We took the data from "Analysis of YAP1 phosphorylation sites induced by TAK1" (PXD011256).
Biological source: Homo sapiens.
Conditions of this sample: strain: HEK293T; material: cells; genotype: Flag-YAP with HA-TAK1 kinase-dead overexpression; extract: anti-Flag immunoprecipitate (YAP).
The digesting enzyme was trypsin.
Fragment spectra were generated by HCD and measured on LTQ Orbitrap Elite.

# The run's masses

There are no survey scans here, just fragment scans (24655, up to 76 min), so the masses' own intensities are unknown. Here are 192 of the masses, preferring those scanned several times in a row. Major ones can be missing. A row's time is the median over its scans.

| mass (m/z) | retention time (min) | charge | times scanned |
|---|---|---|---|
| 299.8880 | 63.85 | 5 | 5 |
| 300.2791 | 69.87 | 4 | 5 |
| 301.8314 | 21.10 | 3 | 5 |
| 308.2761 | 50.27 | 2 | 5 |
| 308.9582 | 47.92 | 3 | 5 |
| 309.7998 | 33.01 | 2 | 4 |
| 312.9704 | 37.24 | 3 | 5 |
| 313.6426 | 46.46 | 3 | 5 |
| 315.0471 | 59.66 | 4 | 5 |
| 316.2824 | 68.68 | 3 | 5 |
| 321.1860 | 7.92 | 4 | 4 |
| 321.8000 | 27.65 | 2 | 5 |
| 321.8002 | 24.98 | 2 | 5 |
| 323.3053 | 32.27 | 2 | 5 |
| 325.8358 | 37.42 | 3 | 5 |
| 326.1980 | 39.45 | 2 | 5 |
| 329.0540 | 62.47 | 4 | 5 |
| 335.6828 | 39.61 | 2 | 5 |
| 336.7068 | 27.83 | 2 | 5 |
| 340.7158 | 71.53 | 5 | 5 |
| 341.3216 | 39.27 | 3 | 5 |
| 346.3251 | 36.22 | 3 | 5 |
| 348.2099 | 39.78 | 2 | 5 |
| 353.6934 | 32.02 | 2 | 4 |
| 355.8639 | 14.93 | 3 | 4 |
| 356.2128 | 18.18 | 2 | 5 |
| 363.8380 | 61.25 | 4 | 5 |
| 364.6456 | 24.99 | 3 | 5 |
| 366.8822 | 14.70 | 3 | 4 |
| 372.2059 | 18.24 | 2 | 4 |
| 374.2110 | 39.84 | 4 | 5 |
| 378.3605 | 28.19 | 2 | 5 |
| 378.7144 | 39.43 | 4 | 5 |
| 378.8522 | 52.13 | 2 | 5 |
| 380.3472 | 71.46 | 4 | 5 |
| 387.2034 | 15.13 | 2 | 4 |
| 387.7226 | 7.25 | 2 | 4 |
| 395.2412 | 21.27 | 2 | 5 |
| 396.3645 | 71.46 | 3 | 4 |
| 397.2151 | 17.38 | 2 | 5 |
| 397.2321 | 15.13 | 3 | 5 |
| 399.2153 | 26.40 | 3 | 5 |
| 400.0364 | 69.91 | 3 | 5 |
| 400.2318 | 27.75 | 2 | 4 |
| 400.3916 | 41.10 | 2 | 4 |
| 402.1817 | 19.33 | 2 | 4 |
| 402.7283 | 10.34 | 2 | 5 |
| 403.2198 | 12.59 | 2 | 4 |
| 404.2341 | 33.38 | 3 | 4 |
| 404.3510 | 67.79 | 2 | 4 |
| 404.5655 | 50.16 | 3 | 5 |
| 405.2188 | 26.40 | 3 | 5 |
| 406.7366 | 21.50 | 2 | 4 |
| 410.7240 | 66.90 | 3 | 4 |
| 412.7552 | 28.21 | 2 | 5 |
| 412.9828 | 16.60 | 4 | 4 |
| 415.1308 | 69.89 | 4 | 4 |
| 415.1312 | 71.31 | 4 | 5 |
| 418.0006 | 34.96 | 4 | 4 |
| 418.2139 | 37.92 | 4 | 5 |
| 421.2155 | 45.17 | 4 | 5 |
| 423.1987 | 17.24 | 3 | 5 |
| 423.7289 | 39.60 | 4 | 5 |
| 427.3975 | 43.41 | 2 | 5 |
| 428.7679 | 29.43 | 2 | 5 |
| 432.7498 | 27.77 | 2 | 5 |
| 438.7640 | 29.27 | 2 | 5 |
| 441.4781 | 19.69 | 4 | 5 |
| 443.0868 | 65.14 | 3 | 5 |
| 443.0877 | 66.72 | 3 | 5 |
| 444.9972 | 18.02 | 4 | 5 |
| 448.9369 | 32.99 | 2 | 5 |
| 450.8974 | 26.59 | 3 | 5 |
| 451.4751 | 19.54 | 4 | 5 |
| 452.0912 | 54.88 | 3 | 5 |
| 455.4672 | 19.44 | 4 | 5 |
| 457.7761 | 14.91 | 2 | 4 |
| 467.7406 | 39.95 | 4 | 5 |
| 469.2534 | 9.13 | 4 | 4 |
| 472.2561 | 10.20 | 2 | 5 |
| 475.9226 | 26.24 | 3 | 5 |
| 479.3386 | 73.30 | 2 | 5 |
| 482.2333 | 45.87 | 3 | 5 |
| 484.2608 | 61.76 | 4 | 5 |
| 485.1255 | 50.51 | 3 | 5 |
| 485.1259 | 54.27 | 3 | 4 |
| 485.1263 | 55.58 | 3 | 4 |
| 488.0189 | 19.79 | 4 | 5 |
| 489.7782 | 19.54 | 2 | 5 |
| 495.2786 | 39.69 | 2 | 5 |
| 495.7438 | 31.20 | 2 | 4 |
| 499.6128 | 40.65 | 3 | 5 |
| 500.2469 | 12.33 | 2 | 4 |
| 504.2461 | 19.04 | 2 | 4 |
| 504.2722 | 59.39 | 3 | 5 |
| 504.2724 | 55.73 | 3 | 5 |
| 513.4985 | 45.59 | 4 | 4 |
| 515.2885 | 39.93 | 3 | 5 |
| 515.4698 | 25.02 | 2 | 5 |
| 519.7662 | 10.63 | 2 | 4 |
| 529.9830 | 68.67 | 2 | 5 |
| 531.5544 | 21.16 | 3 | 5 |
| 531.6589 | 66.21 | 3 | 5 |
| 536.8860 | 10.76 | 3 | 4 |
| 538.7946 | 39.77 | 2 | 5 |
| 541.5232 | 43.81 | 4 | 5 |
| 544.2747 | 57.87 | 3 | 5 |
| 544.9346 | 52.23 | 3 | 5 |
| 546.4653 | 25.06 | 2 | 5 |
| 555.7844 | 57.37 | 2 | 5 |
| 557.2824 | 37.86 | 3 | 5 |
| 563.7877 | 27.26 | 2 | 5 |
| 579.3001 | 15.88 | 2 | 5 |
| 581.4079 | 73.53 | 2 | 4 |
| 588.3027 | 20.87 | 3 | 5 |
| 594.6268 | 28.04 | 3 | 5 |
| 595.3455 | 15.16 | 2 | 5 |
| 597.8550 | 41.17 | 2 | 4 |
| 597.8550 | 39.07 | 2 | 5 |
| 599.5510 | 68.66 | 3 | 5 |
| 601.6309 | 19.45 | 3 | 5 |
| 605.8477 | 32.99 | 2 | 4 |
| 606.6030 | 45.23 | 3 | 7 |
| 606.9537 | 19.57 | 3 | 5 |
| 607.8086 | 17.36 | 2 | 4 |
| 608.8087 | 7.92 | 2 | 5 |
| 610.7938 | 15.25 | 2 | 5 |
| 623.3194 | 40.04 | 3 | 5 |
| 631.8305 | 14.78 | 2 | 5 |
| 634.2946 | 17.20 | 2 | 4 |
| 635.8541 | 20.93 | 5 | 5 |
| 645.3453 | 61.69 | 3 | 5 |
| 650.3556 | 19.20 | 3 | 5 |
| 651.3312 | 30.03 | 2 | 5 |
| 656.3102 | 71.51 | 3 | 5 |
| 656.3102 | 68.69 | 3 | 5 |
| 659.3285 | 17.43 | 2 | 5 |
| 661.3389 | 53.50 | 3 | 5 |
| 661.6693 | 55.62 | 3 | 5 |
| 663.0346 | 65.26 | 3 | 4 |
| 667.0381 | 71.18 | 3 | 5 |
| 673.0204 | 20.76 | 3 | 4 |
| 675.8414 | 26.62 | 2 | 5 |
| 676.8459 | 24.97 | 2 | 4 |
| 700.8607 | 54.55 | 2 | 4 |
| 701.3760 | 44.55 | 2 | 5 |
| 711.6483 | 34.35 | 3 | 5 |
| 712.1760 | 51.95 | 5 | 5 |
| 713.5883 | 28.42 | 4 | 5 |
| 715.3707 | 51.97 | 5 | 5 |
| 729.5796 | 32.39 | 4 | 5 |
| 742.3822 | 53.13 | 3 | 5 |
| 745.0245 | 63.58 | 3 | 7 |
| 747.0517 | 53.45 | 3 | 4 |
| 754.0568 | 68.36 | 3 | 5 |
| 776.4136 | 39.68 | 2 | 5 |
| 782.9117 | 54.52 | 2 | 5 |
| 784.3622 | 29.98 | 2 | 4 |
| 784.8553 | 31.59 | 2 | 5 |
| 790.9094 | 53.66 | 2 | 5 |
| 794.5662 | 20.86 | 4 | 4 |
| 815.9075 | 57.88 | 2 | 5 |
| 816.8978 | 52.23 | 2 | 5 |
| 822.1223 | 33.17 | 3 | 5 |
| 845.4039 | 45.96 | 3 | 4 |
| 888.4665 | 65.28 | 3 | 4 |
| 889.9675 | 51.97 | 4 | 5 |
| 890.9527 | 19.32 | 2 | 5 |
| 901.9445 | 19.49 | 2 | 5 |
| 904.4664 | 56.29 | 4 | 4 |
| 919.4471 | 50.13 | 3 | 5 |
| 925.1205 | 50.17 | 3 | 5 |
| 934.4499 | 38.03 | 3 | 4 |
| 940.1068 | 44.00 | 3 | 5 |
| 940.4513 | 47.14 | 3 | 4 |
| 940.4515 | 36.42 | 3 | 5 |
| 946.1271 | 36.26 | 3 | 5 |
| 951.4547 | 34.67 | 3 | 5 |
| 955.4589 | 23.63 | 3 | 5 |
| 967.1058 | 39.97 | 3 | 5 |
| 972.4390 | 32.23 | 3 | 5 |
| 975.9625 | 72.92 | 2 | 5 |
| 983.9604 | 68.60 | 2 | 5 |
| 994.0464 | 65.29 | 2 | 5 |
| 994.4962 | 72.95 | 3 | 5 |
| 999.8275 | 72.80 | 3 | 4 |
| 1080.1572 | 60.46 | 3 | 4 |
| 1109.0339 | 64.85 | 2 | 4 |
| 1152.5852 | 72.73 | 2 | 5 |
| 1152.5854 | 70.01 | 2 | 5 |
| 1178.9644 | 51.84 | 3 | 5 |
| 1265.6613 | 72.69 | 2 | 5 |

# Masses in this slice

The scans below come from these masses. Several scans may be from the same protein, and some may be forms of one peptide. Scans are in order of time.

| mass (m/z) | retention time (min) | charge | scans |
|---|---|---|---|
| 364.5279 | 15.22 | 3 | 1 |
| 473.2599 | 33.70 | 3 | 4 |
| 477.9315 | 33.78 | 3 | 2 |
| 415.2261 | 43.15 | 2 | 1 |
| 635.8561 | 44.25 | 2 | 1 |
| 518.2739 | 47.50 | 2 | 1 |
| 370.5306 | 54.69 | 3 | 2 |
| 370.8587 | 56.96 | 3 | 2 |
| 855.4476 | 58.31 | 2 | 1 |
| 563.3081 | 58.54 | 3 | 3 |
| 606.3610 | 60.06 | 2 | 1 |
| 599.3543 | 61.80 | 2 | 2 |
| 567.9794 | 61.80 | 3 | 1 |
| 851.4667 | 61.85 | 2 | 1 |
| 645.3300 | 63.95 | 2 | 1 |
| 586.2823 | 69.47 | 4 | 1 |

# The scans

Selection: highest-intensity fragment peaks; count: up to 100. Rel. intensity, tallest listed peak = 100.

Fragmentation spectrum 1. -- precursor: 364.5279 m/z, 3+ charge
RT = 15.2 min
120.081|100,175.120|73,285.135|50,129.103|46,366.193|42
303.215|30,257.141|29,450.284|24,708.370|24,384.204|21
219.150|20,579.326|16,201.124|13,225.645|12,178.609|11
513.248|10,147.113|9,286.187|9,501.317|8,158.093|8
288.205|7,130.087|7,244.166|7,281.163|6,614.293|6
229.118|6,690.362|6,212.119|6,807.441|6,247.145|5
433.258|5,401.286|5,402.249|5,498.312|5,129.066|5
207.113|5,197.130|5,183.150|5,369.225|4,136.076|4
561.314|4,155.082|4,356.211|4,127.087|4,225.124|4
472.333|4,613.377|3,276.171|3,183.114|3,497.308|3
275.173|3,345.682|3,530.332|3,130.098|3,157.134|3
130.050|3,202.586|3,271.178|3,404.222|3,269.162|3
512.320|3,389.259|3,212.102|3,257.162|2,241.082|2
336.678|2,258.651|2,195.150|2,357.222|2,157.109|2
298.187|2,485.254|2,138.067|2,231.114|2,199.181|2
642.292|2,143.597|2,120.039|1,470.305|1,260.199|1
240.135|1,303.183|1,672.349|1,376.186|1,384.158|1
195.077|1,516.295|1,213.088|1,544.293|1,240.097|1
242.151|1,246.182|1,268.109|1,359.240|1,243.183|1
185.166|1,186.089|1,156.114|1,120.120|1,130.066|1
What it could be:
1) HFVEEFKR (confidence 0.99)
From: Heat shock 70 kDa protein 1A (HSPA1A, P0DMV8) (or a close relative)
Annotated peaks: imm. F (120.08), y2-17(2+) (143.60), y1-18 (157.11), y1-17 (158.09), y1 (175.12), internal VE-28 (201.12), internal FV-28 (219.15), y3(2+) (225.65), internal VE (229.12), internal FV (247.15), a2 (257.14), internal FK (276.17), y4-18(2+) (281.16), b2 (285.14), y2-17 (286.19), y2 (303.22), y5-18(2+) (345.68), a3 (356.21), b3-18 (366.19), internal FVE (376.19), b3 (384.20), y6(2+) (404.22), y3-17 (433.26), y3 (450.28), a4 (485.25), b4 (513.25), y4-18 (561.31), y4 (579.33), a5 (614.29), b5 (642.29), y5-18 (690.36), y5 (708.37), y6 (807.44)

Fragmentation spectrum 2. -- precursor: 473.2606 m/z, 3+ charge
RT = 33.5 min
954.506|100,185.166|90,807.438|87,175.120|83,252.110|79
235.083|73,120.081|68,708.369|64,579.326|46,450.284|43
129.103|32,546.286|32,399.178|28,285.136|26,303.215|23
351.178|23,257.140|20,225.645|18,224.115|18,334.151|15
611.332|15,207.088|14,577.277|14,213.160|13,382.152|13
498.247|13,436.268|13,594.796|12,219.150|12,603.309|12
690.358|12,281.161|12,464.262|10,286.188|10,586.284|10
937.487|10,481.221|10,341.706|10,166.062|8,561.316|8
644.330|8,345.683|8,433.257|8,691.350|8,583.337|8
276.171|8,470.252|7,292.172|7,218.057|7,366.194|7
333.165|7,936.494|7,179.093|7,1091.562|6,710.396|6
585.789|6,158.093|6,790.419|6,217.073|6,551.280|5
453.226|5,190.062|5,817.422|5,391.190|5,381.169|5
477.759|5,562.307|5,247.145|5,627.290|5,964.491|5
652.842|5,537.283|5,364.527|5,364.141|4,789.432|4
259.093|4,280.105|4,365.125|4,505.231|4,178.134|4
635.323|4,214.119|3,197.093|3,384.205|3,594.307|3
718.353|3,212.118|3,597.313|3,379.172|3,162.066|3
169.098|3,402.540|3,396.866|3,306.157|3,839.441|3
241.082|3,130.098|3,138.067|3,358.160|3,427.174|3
Against scan 1, this peptide measures about 326.20 Da heavier. Shared peaks include scan 1's y1, y2, y3, y3(2+), y4, y5 and y6. Shifted by that mass: that scan's b2 to 611.33 (b5 here), b3 to 710.40 (b6 here), b4 to 839.44 (b7 here).
What it could be:
1) LVNHFVEEFKR (confidence 0.99)
From: Heat shock 70 kDa protein 1A (HSPA1A, P0DMV8)
Annotated peaks: imm. F (120.08), y1-17 (158.09), y1 (175.12), a2 (185.17), b2 (213.16), internal VN (214.12), internal FV-28 (219.15), internal NH-28 (224.12), y3(2+) (225.65), internal EE-18 (241.08), internal FV (247.15), internal NH (252.11), internal HF-28 (257.14), internal EE (259.09), internal FK (276.17), y4-18(2+) (281.16), internal HF (285.14), y2-17 (286.19), y2 (303.22), y5-18(2+) (345.68), internal VNH (351.18), internal VEE (358.16), y8(3+) (364.53), internal HFV (384.21), internal NHF (399.18), y9(3+) (402.54), y3-17 (433.26), a4 (436.27), y3 (450.28), b4 (464.26), y7(2+) (477.76), internal VNHF (498.25), internal FVEE (505.23), y8-18(2+) (537.28), y8(2+) (546.29), y4-18 (561.32), y4 (579.33), a5 (583.34), b5-17 (594.31), y9-17(2+) (594.80), y9(2+) (603.31), b5 (611.33), y10-17(2+) (644.33), y10(2+) (652.84), y5-18 (690.36), y5-17 (691.35), y5 (708.37), b6 (710.40), y6-18 (789.43), y6 (807.44), b7 (839.44), y7-18 (936.49), y7-17 (937.49), y7 (954.51), y8 (1091.56)

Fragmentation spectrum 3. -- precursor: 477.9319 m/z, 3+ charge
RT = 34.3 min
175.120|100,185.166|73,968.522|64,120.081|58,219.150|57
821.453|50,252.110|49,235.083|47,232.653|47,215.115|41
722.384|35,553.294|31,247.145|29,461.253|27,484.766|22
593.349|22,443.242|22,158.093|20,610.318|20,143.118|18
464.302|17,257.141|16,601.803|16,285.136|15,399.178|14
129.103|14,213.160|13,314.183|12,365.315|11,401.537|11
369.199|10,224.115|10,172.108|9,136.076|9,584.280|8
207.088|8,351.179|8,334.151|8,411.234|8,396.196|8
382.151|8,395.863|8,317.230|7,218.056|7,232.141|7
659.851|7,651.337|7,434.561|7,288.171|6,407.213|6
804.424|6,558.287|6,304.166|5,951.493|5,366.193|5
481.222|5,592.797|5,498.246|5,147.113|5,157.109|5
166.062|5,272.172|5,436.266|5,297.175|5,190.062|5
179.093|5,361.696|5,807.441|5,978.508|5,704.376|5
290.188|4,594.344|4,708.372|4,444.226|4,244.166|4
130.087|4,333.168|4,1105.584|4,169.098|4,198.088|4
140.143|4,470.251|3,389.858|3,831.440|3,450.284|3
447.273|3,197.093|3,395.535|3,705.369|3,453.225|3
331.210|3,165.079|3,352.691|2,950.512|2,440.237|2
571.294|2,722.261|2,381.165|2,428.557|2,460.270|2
Compared with scan 2, this peptide measures about 14.01 Da heavier. Recurring here: scan 2's b2 and y1. Shifted by that mass, divided by the ion's charge: that scan's y2 to 317.23, y3 to 464.30, y3(2+) to 232.65, y4 to 593.35, y5 to 722.38.
What it could be:
1) LVNHFVEEFK[+14.0157]R (confidence 0.90)
From: Heat shock 70 kDa protein 1A (HSPA1A, P0DMV8)
Annotated peaks: imm. F (120.08), y1-18 (157.11), y1-17 (158.09), y1 (175.12), a2 (185.17), b2 (213.16), internal FV-28 (219.15), internal NH-28 (224.12), y3(2+) (232.65), internal FV (247.15), internal NH (252.11), internal HF-28 (257.14), internal HF (285.14), y4-18(2+) (288.17), internal FK[+14.0157] (290.19), y4(2+) (297.18), y2 (317.23), internal VNH (351.18), y5-18(2+) (352.69), y5(2+) (361.70), y8(3+) (369.20), internal NHF (399.18), y9(3+) (407.21), y6(2+) (411.23), y10(3+) (440.24), y3-17 (447.27), y3 (464.30), y7(2+) (484.77), internal VNHF (498.25), y8(2+) (553.29), b9(2+) (558.29), y4 (593.35), y9-17(2+) (601.80), y9(2+) (610.32), y10-17(2+) (651.34), y10(2+) (659.85), y5-18 (704.38), y5 (722.38), y6-17 (804.42), y6 (821.45), y7-18 (950.51), y7-17 (951.49), y7 (968.52), y8 (1105.58)

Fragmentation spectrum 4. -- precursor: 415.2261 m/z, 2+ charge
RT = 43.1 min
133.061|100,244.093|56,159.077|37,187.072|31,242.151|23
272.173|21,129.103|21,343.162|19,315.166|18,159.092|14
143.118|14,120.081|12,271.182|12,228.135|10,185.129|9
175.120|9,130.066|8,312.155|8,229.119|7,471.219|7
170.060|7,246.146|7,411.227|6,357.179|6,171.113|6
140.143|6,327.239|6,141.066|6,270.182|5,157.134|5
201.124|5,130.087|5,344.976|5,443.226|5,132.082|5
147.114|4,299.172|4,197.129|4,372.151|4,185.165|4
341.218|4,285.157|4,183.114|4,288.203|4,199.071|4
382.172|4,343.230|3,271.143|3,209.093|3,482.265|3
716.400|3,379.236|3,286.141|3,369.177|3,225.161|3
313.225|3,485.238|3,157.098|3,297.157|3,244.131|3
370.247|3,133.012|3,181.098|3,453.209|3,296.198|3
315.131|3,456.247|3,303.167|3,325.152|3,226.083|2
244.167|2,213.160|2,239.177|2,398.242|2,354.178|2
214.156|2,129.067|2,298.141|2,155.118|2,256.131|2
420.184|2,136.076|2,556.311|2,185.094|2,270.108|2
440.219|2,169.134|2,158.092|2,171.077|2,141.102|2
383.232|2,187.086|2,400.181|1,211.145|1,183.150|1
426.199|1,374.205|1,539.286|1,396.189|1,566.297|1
What it could be:
1) DAGVIAGLN (confidence 0.99)
From: Heat shock 70 kDa protein 1A (HSPA1A, P0DMV8) (or a close relative)
Annotated peaks: internal AG (129.07), internal GV-28 (129.10), y1 (133.06), internal GL-28 (143.12), internal GV (157.10), internal IA-28 (157.13), a2 (159.08), internal GL (171.11), internal IA (185.13), internal VI-28 (185.17), b2 (187.07), internal VI (213.16), b3-18 (226.08), y2-18 (228.14), y2-17 (229.12), internal IAG (242.15), b3 (244.09), y2 (246.15), internal GVI (270.18), y3-18 (285.16), y3-17 (286.14), y3 (303.17), a4 (315.17), b4-18 (325.15), internal AGVI (341.22), b4 (343.16), y4-17 (357.18), y4 (374.21), b5 (456.25), b7-18 (566.30)

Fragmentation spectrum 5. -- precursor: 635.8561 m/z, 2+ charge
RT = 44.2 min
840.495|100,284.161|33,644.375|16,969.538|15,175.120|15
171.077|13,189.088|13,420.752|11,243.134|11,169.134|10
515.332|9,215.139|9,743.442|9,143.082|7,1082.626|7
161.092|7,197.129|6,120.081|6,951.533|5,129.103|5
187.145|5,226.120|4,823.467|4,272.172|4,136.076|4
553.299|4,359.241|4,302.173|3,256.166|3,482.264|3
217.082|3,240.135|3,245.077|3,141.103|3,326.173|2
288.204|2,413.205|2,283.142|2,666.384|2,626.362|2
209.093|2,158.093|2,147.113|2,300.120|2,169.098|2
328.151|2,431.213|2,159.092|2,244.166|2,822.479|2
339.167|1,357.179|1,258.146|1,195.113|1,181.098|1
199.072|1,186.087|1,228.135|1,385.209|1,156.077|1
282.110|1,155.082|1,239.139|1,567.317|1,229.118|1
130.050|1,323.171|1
What it could be:
1) STLEPVEK[+27.9949]ALR (confidence 0.90)
From: Heat shock 70 kDa protein 1A (HSPA1A, P0DMV8) (or a close relative)
Annotated peaks: y1-17 (158.09), a2 (161.09), internal PV-28 (169.13), b2-18 (171.08), y1 (175.12), internal TL-28 (187.15), b2 (189.09), internal PV (197.13), internal TL (215.14), internal K[+27.9949]A (228.14), internal VE (229.12), internal LE (243.13), b3-18 (284.16), y2 (288.20), b3 (302.17), internal EPV (326.17), internal EK[+27.9949]A-18 (339.17), internal EK[+27.9949]A (357.18), y3 (359.24), internal VEK[+27.9949] (385.21), b4-18 (413.21), y7(2+) (420.75), b4 (431.21), internal PVEK[+27.9949] (482.26), y4 (515.33), internal PVEK[+27.9949]A (553.30), y5-18 (626.36), y5 (644.38), internal PVEK[+27.9949]AL (666.38), y6 (743.44), y7-18 (822.48), y7-17 (823.47), y7 (840.50), y8-18 (951.53), y8 (969.54), y9 (1082.63)

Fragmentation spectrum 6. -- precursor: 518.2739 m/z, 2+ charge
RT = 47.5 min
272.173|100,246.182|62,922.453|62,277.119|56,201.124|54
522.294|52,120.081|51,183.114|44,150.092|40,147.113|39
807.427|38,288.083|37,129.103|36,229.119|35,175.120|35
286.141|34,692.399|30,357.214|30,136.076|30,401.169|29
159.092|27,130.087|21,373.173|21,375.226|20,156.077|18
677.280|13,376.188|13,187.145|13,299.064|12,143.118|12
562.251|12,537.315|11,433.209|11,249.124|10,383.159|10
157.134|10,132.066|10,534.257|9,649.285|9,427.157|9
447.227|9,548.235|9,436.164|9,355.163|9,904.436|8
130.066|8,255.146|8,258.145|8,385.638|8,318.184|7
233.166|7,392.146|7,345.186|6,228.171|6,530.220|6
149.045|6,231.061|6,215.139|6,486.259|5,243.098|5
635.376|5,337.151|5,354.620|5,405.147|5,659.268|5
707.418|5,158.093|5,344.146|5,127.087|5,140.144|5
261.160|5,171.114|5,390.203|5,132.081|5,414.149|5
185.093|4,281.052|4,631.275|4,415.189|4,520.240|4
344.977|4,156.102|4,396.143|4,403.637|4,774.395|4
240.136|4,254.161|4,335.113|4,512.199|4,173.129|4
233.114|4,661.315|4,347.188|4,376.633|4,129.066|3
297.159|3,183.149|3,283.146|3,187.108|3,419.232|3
What it could be:
1) IDDGIFEVK (confidence 0.99)
From: Heat shock 70 kDa protein 1A (HSPA1A, P0DMV8) (or a close relative)
Annotated peaks: imm. F (120.08), y1-18 (129.10), y1-17 (130.09), y1 (147.11), a2 (201.12), y2-18 (228.17), b2 (229.12), y2 (246.18), internal DGI (286.14), internal DDG (288.08), internal GIF (318.18), b3 (344.15), y3-18 (357.21), a4 (373.17), y3 (375.23), internal FEV (376.19), b4-18 (383.16), internal IFE (390.20), b4 (401.17), internal DGIF (433.21), internal GIFE (447.23), y4 (522.29), y5 (635.38), b6 (661.32), y6 (692.40), y7 (807.43), y8-18 (904.44), y8 (922.45)

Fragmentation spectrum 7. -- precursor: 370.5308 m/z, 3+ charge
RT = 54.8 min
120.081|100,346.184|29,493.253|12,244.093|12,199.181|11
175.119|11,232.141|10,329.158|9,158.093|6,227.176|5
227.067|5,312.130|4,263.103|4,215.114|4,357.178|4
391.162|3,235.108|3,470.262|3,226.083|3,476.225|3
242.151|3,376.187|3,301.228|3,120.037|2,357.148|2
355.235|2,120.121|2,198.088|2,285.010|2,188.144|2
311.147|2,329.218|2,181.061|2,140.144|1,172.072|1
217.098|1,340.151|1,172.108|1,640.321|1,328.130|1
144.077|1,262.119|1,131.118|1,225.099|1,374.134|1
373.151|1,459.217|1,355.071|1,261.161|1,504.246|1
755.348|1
What it could be:
1) LLQDFFNGR (confidence 0.99)
From: Heat shock 70 kDa protein 1A (HSPA1A, P0DMV8)
Annotated peaks: imm. F (120.08), internal NG-28 (144.08), y1-17 (158.09), internal NG (172.07), y1 (175.12), a2 (199.18), y2-17 (215.11), b2 (227.18), y2 (232.14), internal DF-28 (235.11), internal LQ (242.15), internal QD (244.09), internal FN (262.12), internal DF (263.10), y3-17 (329.16), y3 (346.18), b3 (355.24), internal LQD (357.18), internal QDF (391.16), b4 (470.26), y4-17 (476.23), y4 (493.25), internal LQDF (504.25), y5 (640.32), y6 (755.35)

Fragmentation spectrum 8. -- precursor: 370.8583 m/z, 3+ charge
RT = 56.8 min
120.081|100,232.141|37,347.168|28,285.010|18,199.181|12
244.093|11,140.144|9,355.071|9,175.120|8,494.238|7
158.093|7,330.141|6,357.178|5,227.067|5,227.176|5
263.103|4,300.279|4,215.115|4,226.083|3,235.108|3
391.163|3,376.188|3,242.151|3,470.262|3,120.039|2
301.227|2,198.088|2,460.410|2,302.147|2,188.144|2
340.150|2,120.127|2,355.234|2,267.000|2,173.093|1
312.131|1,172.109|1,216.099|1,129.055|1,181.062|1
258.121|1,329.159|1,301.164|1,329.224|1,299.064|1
Compared with scan 7, the neutral mass is about 0.98 Da heavier. Recurring here: scan 7's b2, b3, b4, y1 and y2. Moved by the same mass: that scan's y3 to 347.17, y4 to 494.24.
What it could be:
1) LLQDFFN[+0.9840]GR (confidence 0.99)
From: Heat shock 70 kDa protein 1A (HSPA1A, P0DMV8)
Annotated peaks: imm. F (120.08), y1-17 (158.09), y1 (175.12), a2 (199.18), y2-17 (215.12), internal QD-28 (216.10), b2 (227.18), y2 (232.14), internal DF-28 (235.11), internal LQ (242.15), internal QD (244.09), internal DF (263.10), y3-18 (329.16), y3-17 (330.14), y3 (347.17), b3 (355.23), internal LQD (357.18), internal QDF (391.16), b4 (470.26), y4 (494.24)

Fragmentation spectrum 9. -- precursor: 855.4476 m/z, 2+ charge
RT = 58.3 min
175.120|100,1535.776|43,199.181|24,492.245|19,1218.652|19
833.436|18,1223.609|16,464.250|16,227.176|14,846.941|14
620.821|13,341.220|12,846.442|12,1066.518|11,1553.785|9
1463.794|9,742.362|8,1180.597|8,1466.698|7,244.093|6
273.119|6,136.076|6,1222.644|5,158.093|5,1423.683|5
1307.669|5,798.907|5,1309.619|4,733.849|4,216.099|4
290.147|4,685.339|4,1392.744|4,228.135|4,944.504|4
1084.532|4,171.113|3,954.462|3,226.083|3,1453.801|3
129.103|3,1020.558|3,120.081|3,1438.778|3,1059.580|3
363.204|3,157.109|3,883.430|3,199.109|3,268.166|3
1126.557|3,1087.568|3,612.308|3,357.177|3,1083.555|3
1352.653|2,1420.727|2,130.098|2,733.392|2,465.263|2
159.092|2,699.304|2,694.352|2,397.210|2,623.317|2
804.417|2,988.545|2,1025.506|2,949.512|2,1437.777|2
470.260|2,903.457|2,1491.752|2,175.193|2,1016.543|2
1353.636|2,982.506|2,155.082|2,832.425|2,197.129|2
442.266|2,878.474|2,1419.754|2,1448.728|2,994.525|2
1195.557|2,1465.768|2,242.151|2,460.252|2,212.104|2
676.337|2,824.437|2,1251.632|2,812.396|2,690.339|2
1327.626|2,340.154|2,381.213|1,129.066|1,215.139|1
What it could be:
1) IINEPTAAAIAYGLDR with a sodium ion in place of a proton (+21.982 Da) (unlocalised) (confidence 0.90)
From: Heat shock 70 kDa protein 1A (HSPA1A, P0DMV8) (or a close relative)
Annotated peaks: imm. Y (136.08), y1-18 (157.11), y1-17 (158.09), internal GL (171.11), y1 (175.12), internal PT (199.11), a2 (199.18), b2 (227.18), internal IN (228.14), y2-17 (273.12), y2 (290.15), b3 (341.22), y4 (460.25), a4 (464.25), b4 (492.25), y5 (623.32), y6-18 (676.34), y13(2+) (685.34), b6 (690.34), y6 (694.35), y14-17(2+) (733.85), y14(2+) (742.36), y15(2+) (798.91), b8 (832.43), precursor-18(2+) (846.44), precursor-17(2+) (846.94), y8 (878.47), b9 (903.46), y9 (949.51), a10 (988.55), b10 (1016.54), y10 (1020.56), a11 (1059.58), b11 (1087.57), y12 (1218.65), b13 (1307.67), y13-17 (1352.65), y14-17 (1466.70), b15 (1535.78)

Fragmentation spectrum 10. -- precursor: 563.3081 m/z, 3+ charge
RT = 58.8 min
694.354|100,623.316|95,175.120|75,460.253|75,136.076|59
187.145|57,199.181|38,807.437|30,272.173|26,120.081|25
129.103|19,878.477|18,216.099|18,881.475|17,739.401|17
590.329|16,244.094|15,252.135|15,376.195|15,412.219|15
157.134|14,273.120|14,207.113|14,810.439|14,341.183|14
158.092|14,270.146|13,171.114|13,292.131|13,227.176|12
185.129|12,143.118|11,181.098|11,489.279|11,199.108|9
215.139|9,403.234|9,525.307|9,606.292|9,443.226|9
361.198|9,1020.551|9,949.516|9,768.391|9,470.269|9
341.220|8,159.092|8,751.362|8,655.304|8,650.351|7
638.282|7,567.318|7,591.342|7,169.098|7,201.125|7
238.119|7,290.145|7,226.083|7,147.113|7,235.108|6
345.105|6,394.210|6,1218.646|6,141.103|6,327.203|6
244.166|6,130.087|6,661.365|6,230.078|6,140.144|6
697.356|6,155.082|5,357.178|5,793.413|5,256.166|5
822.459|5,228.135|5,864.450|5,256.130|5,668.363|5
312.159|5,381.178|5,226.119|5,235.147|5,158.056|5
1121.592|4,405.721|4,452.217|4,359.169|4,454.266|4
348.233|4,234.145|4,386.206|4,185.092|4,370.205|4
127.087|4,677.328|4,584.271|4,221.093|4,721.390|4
Compared with scan 9, this peptide measures about 21.98 Da lighter. Recurring here: that scan's y2, y4, y5, y6, y8, y9, y10 and y12. Moved by the same mass: that scan's b6 to 668.36, b8 to 810.44, b9 to 881.48.
What it could be:
1) IINEPTAAAIAYGLDR (confidence 0.99)
From: Heat shock 70 kDa protein 1A (HSPA1A, P0DMV8) (or a close relative)
Annotated peaks: imm. Y (136.08), internal GL-28 (143.12), internal AI-28 (157.13), y1-17 (158.09), internal GL (171.11), y1 (175.12), internal PT-18 (181.10), internal AI (185.13), internal PT (199.11), a2 (199.18), internal AY-28 (207.11), internal NE-28 (216.10), internal YG (221.09), internal NE-18 (226.08), b2 (227.18), internal IN (228.14), internal AY (235.11), internal NE (244.09), internal PTA-18 (252.14), internal AAI (256.17), internal PTA (270.15), y2-17 (273.12), y2 (290.15), internal AYG (292.13), y5(2+) (312.16), internal AAAI (327.20), internal PTAA (341.18), b3 (341.22), internal INE (357.18), y3-17 (386.21), y3 (403.23), internal PTAAA (412.22), y4-17 (443.23), y4 (460.25), internal PTAAAI (525.31), b5 (567.32), y5-17 (606.29), y5 (623.32), b6-18 (650.35), b6 (668.36), y6-17 (677.33), y6 (694.35), b7-18 (721.39), b7 (739.40), b8-17 (793.41), y7 (807.44), b8 (810.44), b9-17 (864.45), y8 (878.48), b9 (881.48), y9 (949.52), y10 (1020.55), y11 (1121.59), y12 (1218.65)

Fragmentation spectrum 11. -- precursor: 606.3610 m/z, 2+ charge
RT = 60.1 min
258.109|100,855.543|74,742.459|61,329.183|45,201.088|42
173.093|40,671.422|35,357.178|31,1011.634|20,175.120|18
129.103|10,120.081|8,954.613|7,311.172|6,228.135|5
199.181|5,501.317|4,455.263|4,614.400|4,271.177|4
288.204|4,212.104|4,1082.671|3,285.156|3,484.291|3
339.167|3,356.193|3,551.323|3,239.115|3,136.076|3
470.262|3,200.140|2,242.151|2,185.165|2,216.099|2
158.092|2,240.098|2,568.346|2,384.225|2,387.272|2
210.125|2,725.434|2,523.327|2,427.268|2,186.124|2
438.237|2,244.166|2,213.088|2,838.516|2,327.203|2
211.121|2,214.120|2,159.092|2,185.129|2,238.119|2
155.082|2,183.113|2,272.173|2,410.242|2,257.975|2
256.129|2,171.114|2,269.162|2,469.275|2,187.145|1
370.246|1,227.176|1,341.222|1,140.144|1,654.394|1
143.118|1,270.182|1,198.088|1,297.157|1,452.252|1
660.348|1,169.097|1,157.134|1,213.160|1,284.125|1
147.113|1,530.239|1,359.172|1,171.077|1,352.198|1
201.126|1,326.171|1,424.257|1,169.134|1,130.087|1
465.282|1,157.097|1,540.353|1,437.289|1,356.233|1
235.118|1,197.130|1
What it could be: unidentified

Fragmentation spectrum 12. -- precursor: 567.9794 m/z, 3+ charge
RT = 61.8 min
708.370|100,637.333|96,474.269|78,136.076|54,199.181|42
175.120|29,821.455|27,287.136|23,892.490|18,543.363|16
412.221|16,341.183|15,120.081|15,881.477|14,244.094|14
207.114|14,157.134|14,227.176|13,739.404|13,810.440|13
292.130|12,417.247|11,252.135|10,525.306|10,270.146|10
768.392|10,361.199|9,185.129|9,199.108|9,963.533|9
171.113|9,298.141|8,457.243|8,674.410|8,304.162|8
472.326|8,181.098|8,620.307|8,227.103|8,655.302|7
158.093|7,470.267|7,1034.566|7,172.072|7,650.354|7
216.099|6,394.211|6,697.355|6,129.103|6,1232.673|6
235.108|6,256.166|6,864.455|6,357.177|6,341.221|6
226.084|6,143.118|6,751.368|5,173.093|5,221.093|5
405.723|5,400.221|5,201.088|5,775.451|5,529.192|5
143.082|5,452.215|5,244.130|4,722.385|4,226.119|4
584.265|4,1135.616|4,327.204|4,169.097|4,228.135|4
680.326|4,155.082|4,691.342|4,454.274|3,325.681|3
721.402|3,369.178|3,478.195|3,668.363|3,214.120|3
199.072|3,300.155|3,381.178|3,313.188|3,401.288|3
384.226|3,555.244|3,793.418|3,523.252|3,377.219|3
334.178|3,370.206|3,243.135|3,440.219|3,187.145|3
What it could be: unassigned

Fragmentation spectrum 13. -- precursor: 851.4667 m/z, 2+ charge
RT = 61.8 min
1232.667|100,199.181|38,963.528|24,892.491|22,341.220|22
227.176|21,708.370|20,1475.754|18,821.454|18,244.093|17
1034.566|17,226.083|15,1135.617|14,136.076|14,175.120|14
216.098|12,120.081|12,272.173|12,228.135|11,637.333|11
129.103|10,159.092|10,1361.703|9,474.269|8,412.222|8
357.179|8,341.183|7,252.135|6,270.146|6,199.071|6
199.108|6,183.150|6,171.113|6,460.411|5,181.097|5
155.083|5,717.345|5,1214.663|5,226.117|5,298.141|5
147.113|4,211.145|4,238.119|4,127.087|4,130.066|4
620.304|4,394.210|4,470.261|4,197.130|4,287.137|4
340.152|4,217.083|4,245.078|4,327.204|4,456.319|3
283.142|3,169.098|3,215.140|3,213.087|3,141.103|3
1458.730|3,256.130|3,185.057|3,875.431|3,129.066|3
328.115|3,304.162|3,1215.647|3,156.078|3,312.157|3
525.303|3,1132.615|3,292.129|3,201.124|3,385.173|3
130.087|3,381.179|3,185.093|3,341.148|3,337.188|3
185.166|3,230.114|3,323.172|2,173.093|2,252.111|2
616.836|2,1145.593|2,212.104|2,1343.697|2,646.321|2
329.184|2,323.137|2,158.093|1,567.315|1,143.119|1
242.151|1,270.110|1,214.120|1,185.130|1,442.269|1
What it could be: unidentified

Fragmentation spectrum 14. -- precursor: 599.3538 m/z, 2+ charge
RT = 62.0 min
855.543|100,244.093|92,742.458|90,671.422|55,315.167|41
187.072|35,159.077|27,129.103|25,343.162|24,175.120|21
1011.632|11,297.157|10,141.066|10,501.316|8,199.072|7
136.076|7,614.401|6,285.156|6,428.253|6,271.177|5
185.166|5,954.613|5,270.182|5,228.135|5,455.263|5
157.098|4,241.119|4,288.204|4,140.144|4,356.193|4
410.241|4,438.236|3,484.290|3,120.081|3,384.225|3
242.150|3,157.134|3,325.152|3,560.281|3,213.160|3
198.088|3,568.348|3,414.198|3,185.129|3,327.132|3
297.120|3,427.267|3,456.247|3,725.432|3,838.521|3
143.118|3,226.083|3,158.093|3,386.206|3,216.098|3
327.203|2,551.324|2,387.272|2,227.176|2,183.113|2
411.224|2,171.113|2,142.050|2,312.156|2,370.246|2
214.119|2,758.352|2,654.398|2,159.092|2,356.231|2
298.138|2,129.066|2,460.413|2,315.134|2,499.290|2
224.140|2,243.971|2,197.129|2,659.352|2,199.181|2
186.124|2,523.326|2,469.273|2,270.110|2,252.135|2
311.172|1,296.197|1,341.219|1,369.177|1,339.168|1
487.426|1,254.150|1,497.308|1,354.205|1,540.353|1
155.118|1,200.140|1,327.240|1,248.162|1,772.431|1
Against scan 4, the neutral mass is about 368.26 Da heavier. Recurring here: that scan's b2, b3, b4 and b5. Shifted by that mass: that scan's y1 to 501.32 (y4 here), y2 to 614.40 (y5 here), y3 to 671.42 (y6 here), y4 to 742.46 (y7 here).
What it could be:
1) DAGVIAGLNVLR (confidence 0.99)
From: Heat shock 70 kDa protein 1A (HSPA1A, P0DMV8) (or a close relative)
Annotated peaks: internal AG (129.07), internal GV-28 (129.10), internal GL-28 (143.12), internal GV (157.10), internal IA-28 (157.13), y1-17 (158.09), a2 (159.08), internal GL (171.11), y1 (175.12), internal IA (185.13), internal VI-28 (185.17), internal NV-28 (186.12), b2 (187.07), internal LN-28 (200.14), internal VI (213.16), internal NV (214.12), a3 (216.10), b3-18 (226.08), internal LN (228.14), internal IAG (242.15), b3 (244.09), internal GVI (270.18), y2-17 (271.18), internal GLN (285.16), y2 (288.20), a4 (315.17), b4-18 (325.15), internal LNV (327.20), internal AGVI (341.22), b4 (343.16), internal AGLN (356.19), y3-17 (370.25), internal GLNV (384.23), y3 (387.27), a5 (428.25), b5-18 (438.24), b5 (456.25), y4-17 (484.29), y4 (501.32), y5 (614.40), y6-17 (654.40), y6 (671.42), y7-17 (725.43), y7 (742.46), y8-17 (838.52), y8 (855.54), y9 (954.61), y10 (1011.63)

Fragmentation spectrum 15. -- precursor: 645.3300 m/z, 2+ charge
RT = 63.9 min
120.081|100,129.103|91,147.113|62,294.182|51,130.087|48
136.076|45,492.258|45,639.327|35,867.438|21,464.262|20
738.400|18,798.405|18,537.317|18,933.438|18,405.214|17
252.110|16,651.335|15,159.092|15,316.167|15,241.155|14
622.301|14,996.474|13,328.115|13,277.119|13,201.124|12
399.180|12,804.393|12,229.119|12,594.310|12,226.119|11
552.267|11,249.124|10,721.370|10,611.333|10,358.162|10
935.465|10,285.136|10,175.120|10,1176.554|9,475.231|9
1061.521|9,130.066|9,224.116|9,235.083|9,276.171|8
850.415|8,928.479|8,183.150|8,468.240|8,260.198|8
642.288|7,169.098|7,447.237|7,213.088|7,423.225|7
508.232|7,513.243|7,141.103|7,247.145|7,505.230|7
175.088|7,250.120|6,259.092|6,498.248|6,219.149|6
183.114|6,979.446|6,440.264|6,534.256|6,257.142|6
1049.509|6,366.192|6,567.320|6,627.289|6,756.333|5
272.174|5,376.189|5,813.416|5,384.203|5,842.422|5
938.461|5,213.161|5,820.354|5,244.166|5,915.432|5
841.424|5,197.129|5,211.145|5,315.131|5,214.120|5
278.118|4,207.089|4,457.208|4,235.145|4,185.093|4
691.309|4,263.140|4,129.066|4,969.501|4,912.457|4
What it could be:
1) [+27.9949]-LVNHFVEEFK (confidence 0.90)
From: Heat shock 70 kDa protein 1A (HSPA1A, P0DMV8)
Annotated peaks: imm. F (120.08), y1-18 (129.10), y1-17 (130.09), y1 (147.11), internal VE-28 (201.12), a2 (213.16), internal VN (214.12), internal FV-28 (219.15), internal NH-28 (224.12), internal VE (229.12), b2 (241.16), internal FV (247.15), internal EF-28 (249.12), internal NH (252.11), internal HF-28 (257.14), internal EE (259.09), y2-18 (276.17), internal EF (277.12), internal HF (285.14), y2 (294.18), internal VEE (358.16), internal FVE (376.19), internal HFV (384.20), internal NHF (399.18), y3-18 (405.21), y3 (423.23), a4 (464.26), y7(2+) (468.24), b4-17 (475.23), b4 (492.26), internal VNHF (498.25), internal FVEE (505.23), internal HFVE (513.24), y4-18 (534.26), y4 (552.27), a5 (611.33), b5-17 (622.30), b5 (639.33), y5 (651.34), b6-17 (721.37), b6 (738.40), y6 (798.41), b7-17 (850.42), b7 (867.44), y7 (935.47), b8-17 (979.45), b8 (996.47), y8 (1049.51)

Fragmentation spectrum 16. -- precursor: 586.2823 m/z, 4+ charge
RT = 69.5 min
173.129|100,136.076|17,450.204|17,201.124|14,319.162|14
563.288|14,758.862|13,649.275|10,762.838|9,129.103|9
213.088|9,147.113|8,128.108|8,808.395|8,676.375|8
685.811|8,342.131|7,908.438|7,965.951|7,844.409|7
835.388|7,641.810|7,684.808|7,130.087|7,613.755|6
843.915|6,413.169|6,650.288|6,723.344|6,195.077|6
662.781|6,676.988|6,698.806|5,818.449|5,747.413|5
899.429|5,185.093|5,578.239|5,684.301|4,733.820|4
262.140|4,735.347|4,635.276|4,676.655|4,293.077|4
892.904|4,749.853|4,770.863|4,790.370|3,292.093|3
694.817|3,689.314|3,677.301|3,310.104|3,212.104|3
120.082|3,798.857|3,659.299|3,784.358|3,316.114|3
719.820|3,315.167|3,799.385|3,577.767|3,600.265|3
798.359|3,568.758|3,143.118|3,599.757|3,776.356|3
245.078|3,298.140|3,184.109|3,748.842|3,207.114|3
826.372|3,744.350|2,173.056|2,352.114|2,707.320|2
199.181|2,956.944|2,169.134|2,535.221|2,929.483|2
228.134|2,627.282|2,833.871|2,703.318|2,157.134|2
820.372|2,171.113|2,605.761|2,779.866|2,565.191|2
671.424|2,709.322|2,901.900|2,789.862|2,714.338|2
What it could be: none found

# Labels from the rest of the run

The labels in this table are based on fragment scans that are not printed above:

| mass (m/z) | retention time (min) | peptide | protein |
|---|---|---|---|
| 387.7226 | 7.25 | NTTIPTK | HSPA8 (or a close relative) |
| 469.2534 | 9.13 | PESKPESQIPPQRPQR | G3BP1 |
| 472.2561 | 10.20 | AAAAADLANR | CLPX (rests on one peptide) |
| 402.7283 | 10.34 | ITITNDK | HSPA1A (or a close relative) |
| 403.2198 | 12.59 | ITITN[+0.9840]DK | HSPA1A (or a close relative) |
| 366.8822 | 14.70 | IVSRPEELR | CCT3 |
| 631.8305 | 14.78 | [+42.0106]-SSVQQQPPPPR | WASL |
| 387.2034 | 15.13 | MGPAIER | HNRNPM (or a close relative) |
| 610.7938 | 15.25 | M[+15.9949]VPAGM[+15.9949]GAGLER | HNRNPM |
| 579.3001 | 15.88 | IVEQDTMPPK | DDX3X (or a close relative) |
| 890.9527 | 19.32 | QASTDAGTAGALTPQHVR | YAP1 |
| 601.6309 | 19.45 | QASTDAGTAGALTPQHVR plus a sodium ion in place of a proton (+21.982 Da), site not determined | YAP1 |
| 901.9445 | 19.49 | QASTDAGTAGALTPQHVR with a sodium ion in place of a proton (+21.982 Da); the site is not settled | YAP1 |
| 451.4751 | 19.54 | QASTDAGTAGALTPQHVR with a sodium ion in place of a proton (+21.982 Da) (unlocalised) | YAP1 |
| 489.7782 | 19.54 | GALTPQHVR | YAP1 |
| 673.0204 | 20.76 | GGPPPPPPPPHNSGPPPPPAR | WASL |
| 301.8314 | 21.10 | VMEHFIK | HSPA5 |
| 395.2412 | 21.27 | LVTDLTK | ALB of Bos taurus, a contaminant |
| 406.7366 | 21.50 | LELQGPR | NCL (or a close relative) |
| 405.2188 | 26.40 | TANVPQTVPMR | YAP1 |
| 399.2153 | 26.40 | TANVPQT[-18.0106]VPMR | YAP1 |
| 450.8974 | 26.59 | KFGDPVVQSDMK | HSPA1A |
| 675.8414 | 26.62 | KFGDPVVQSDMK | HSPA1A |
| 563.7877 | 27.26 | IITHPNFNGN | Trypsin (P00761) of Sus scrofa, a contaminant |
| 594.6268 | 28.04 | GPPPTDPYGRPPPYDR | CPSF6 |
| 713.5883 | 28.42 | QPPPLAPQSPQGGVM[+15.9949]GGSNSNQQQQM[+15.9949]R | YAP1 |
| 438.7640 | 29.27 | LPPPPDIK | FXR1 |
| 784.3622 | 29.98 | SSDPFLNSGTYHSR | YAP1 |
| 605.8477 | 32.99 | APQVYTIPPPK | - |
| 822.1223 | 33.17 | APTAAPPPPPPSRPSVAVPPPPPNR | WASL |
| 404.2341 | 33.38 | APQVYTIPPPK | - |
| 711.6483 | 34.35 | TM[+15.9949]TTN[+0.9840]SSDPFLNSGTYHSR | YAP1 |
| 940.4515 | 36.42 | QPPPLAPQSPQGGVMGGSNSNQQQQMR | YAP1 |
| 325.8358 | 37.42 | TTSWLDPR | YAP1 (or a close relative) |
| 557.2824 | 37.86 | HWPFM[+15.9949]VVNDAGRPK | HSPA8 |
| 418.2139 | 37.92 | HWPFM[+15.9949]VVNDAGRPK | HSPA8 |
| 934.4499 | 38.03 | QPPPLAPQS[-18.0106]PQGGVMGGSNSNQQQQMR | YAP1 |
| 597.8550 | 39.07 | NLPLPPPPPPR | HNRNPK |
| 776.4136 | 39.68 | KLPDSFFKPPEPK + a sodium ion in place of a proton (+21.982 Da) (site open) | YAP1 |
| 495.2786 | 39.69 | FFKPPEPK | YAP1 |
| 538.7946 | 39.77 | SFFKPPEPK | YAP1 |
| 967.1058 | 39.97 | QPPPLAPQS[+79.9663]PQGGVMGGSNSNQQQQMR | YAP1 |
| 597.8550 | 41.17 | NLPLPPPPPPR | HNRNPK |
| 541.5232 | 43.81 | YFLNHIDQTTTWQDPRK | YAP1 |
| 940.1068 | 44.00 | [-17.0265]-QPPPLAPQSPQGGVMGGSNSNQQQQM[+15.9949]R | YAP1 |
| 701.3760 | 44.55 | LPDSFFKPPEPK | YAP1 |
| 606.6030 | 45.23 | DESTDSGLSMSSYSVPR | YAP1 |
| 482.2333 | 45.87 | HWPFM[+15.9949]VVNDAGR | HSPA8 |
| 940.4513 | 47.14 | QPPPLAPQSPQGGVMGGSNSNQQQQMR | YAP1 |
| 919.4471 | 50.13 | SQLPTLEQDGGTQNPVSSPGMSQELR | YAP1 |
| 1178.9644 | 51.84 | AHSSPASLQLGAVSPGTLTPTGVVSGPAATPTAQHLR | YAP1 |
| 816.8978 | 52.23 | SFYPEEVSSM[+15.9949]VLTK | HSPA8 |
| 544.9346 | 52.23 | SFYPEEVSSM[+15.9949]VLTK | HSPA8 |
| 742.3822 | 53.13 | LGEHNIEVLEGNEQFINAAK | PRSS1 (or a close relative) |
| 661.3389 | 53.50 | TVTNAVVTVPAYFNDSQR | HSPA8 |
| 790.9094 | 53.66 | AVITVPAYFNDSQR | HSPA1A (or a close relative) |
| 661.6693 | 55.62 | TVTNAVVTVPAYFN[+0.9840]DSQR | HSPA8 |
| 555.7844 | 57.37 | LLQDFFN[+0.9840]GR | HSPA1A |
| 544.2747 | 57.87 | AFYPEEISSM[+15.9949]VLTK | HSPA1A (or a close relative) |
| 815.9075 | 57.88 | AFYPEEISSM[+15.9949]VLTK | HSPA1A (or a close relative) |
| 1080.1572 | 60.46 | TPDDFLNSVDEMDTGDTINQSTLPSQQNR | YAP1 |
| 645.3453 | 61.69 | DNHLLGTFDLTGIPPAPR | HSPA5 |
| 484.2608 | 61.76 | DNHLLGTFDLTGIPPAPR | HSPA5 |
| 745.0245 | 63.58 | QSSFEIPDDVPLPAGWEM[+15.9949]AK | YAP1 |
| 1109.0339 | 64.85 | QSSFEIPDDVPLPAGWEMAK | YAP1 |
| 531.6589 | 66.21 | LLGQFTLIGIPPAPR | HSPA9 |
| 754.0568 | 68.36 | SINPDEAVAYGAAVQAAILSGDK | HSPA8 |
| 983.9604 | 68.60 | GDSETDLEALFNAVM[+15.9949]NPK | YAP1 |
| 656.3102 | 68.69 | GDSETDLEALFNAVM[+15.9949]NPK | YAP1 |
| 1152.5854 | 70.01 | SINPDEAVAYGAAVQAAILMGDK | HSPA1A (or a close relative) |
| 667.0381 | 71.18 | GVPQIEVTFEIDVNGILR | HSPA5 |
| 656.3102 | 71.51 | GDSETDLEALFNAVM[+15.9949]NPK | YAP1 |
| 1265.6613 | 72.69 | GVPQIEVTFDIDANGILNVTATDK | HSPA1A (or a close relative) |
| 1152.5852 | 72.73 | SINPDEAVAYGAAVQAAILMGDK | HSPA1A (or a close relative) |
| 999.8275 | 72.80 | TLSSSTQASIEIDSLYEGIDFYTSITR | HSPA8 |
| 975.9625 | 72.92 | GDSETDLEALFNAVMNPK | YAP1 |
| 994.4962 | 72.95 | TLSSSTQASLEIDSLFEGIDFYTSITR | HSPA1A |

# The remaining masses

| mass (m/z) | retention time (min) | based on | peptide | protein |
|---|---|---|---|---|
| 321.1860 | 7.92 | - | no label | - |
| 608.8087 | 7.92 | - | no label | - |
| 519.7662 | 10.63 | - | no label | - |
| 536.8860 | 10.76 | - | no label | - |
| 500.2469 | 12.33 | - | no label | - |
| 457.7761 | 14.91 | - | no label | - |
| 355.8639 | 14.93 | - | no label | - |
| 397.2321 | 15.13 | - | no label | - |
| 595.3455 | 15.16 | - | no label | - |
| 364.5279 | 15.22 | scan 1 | HFVEEFKR | HSPA1A (or a close relative) |
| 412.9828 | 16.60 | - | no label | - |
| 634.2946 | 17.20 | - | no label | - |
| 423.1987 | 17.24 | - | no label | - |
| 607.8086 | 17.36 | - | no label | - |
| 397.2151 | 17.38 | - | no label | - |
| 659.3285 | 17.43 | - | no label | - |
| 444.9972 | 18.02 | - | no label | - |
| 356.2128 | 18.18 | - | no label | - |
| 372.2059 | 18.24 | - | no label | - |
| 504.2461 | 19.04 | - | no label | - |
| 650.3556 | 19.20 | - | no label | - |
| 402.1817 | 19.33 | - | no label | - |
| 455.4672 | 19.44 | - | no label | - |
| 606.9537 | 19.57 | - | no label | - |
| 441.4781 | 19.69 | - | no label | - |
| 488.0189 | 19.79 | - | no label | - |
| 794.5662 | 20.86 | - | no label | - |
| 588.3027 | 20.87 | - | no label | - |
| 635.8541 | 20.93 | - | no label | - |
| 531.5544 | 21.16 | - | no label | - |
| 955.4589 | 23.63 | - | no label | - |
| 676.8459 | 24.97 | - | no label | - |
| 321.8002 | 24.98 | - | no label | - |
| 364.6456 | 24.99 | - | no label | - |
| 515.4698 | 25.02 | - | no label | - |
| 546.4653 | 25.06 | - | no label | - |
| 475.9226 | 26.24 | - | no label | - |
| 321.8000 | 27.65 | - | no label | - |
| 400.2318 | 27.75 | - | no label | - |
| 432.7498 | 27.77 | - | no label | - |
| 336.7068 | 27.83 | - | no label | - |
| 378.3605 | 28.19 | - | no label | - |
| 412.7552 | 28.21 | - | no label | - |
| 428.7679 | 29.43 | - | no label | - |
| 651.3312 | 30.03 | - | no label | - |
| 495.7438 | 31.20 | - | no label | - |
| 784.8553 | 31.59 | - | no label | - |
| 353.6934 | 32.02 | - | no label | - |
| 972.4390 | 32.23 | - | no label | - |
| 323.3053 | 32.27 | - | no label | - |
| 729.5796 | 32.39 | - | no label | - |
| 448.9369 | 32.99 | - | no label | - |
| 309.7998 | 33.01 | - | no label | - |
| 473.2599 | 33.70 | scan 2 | LVNHFVEEFKR | HSPA1A |
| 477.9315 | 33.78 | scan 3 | LVNHFVEEFK[+14.0157]R | HSPA1A |
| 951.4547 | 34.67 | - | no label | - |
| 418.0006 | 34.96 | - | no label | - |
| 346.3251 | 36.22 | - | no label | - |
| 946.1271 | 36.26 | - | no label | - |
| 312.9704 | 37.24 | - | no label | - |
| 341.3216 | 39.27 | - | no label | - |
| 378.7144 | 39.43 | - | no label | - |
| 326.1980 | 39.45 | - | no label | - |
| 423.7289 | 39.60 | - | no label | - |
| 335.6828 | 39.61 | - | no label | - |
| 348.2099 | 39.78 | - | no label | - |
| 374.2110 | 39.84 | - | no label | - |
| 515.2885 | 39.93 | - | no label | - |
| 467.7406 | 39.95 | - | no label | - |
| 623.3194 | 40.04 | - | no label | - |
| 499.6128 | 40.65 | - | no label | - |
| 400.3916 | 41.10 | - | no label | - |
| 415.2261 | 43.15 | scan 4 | DAGVIAGLN | HSPA1A (or a close relative) |
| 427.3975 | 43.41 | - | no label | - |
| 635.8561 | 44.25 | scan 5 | STLEPVEK[+27.9949]ALR | HSPA1A (or a close relative) |
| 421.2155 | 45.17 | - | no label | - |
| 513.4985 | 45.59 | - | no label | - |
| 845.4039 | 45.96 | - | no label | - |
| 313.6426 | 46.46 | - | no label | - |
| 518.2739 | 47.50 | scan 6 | IDDGIFEVK | HSPA1A (or a close relative) |
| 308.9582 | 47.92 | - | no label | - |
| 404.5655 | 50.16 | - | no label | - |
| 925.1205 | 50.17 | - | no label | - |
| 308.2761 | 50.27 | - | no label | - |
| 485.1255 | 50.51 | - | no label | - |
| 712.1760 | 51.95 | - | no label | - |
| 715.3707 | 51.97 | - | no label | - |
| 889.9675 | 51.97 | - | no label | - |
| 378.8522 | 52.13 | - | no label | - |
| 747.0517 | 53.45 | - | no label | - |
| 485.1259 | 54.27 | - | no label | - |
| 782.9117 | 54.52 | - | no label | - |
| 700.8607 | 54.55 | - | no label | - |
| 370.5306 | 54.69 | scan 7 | LLQDFFNGR | HSPA1A |
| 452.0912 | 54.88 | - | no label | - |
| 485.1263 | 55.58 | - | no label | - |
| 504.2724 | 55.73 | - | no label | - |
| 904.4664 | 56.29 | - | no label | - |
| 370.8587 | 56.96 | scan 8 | LLQDFFN[+0.9840]GR | HSPA1A |
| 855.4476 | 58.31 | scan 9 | IINEPTAAAIAYGLDR plus a sodium ion in place of a proton (+21.982 Da), site not determined | HSPA1A (or a close relative) |
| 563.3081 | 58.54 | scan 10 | IINEPTAAAIAYGLDR | HSPA1A (or a close relative) |
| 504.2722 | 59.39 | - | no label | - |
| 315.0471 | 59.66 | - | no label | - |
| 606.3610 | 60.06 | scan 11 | no label | - |
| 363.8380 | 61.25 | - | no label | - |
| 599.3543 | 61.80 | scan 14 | DAGVIAGLNVLR | HSPA1A (or a close relative) |
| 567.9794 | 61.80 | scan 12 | no label | - |
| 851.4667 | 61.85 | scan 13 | no label | - |
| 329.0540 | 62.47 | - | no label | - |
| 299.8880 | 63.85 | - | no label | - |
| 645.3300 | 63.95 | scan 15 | [+27.9949]-LVNHFVEEFK | HSPA1A |
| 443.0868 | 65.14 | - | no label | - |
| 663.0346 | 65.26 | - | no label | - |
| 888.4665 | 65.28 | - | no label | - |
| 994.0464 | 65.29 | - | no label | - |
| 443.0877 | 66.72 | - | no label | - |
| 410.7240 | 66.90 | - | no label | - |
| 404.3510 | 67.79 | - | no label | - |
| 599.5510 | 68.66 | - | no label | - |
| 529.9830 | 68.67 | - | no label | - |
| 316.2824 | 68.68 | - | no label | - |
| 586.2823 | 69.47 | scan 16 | no label | - |
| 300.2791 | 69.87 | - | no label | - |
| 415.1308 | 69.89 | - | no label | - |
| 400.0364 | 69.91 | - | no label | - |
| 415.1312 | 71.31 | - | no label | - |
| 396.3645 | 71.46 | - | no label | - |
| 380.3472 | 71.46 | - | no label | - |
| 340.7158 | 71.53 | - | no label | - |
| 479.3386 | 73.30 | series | probably a PEG-type polymer or detergent, one of a series 44.026 Da apart in neutral mass | - |
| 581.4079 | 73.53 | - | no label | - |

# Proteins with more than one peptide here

- Scans 1, 2, 3, 4, 5, 6, 7, 8, 9, 10, 14 and 15: 9 peptides of Heat shock 70 kDa protein 1A (HSPA1A, P0DMV8). These scans cover residues 160-187, 212-220, 237-247, 312-322 and 349-357 of its 641 residues. 6 of the peptides could also come from a close relative.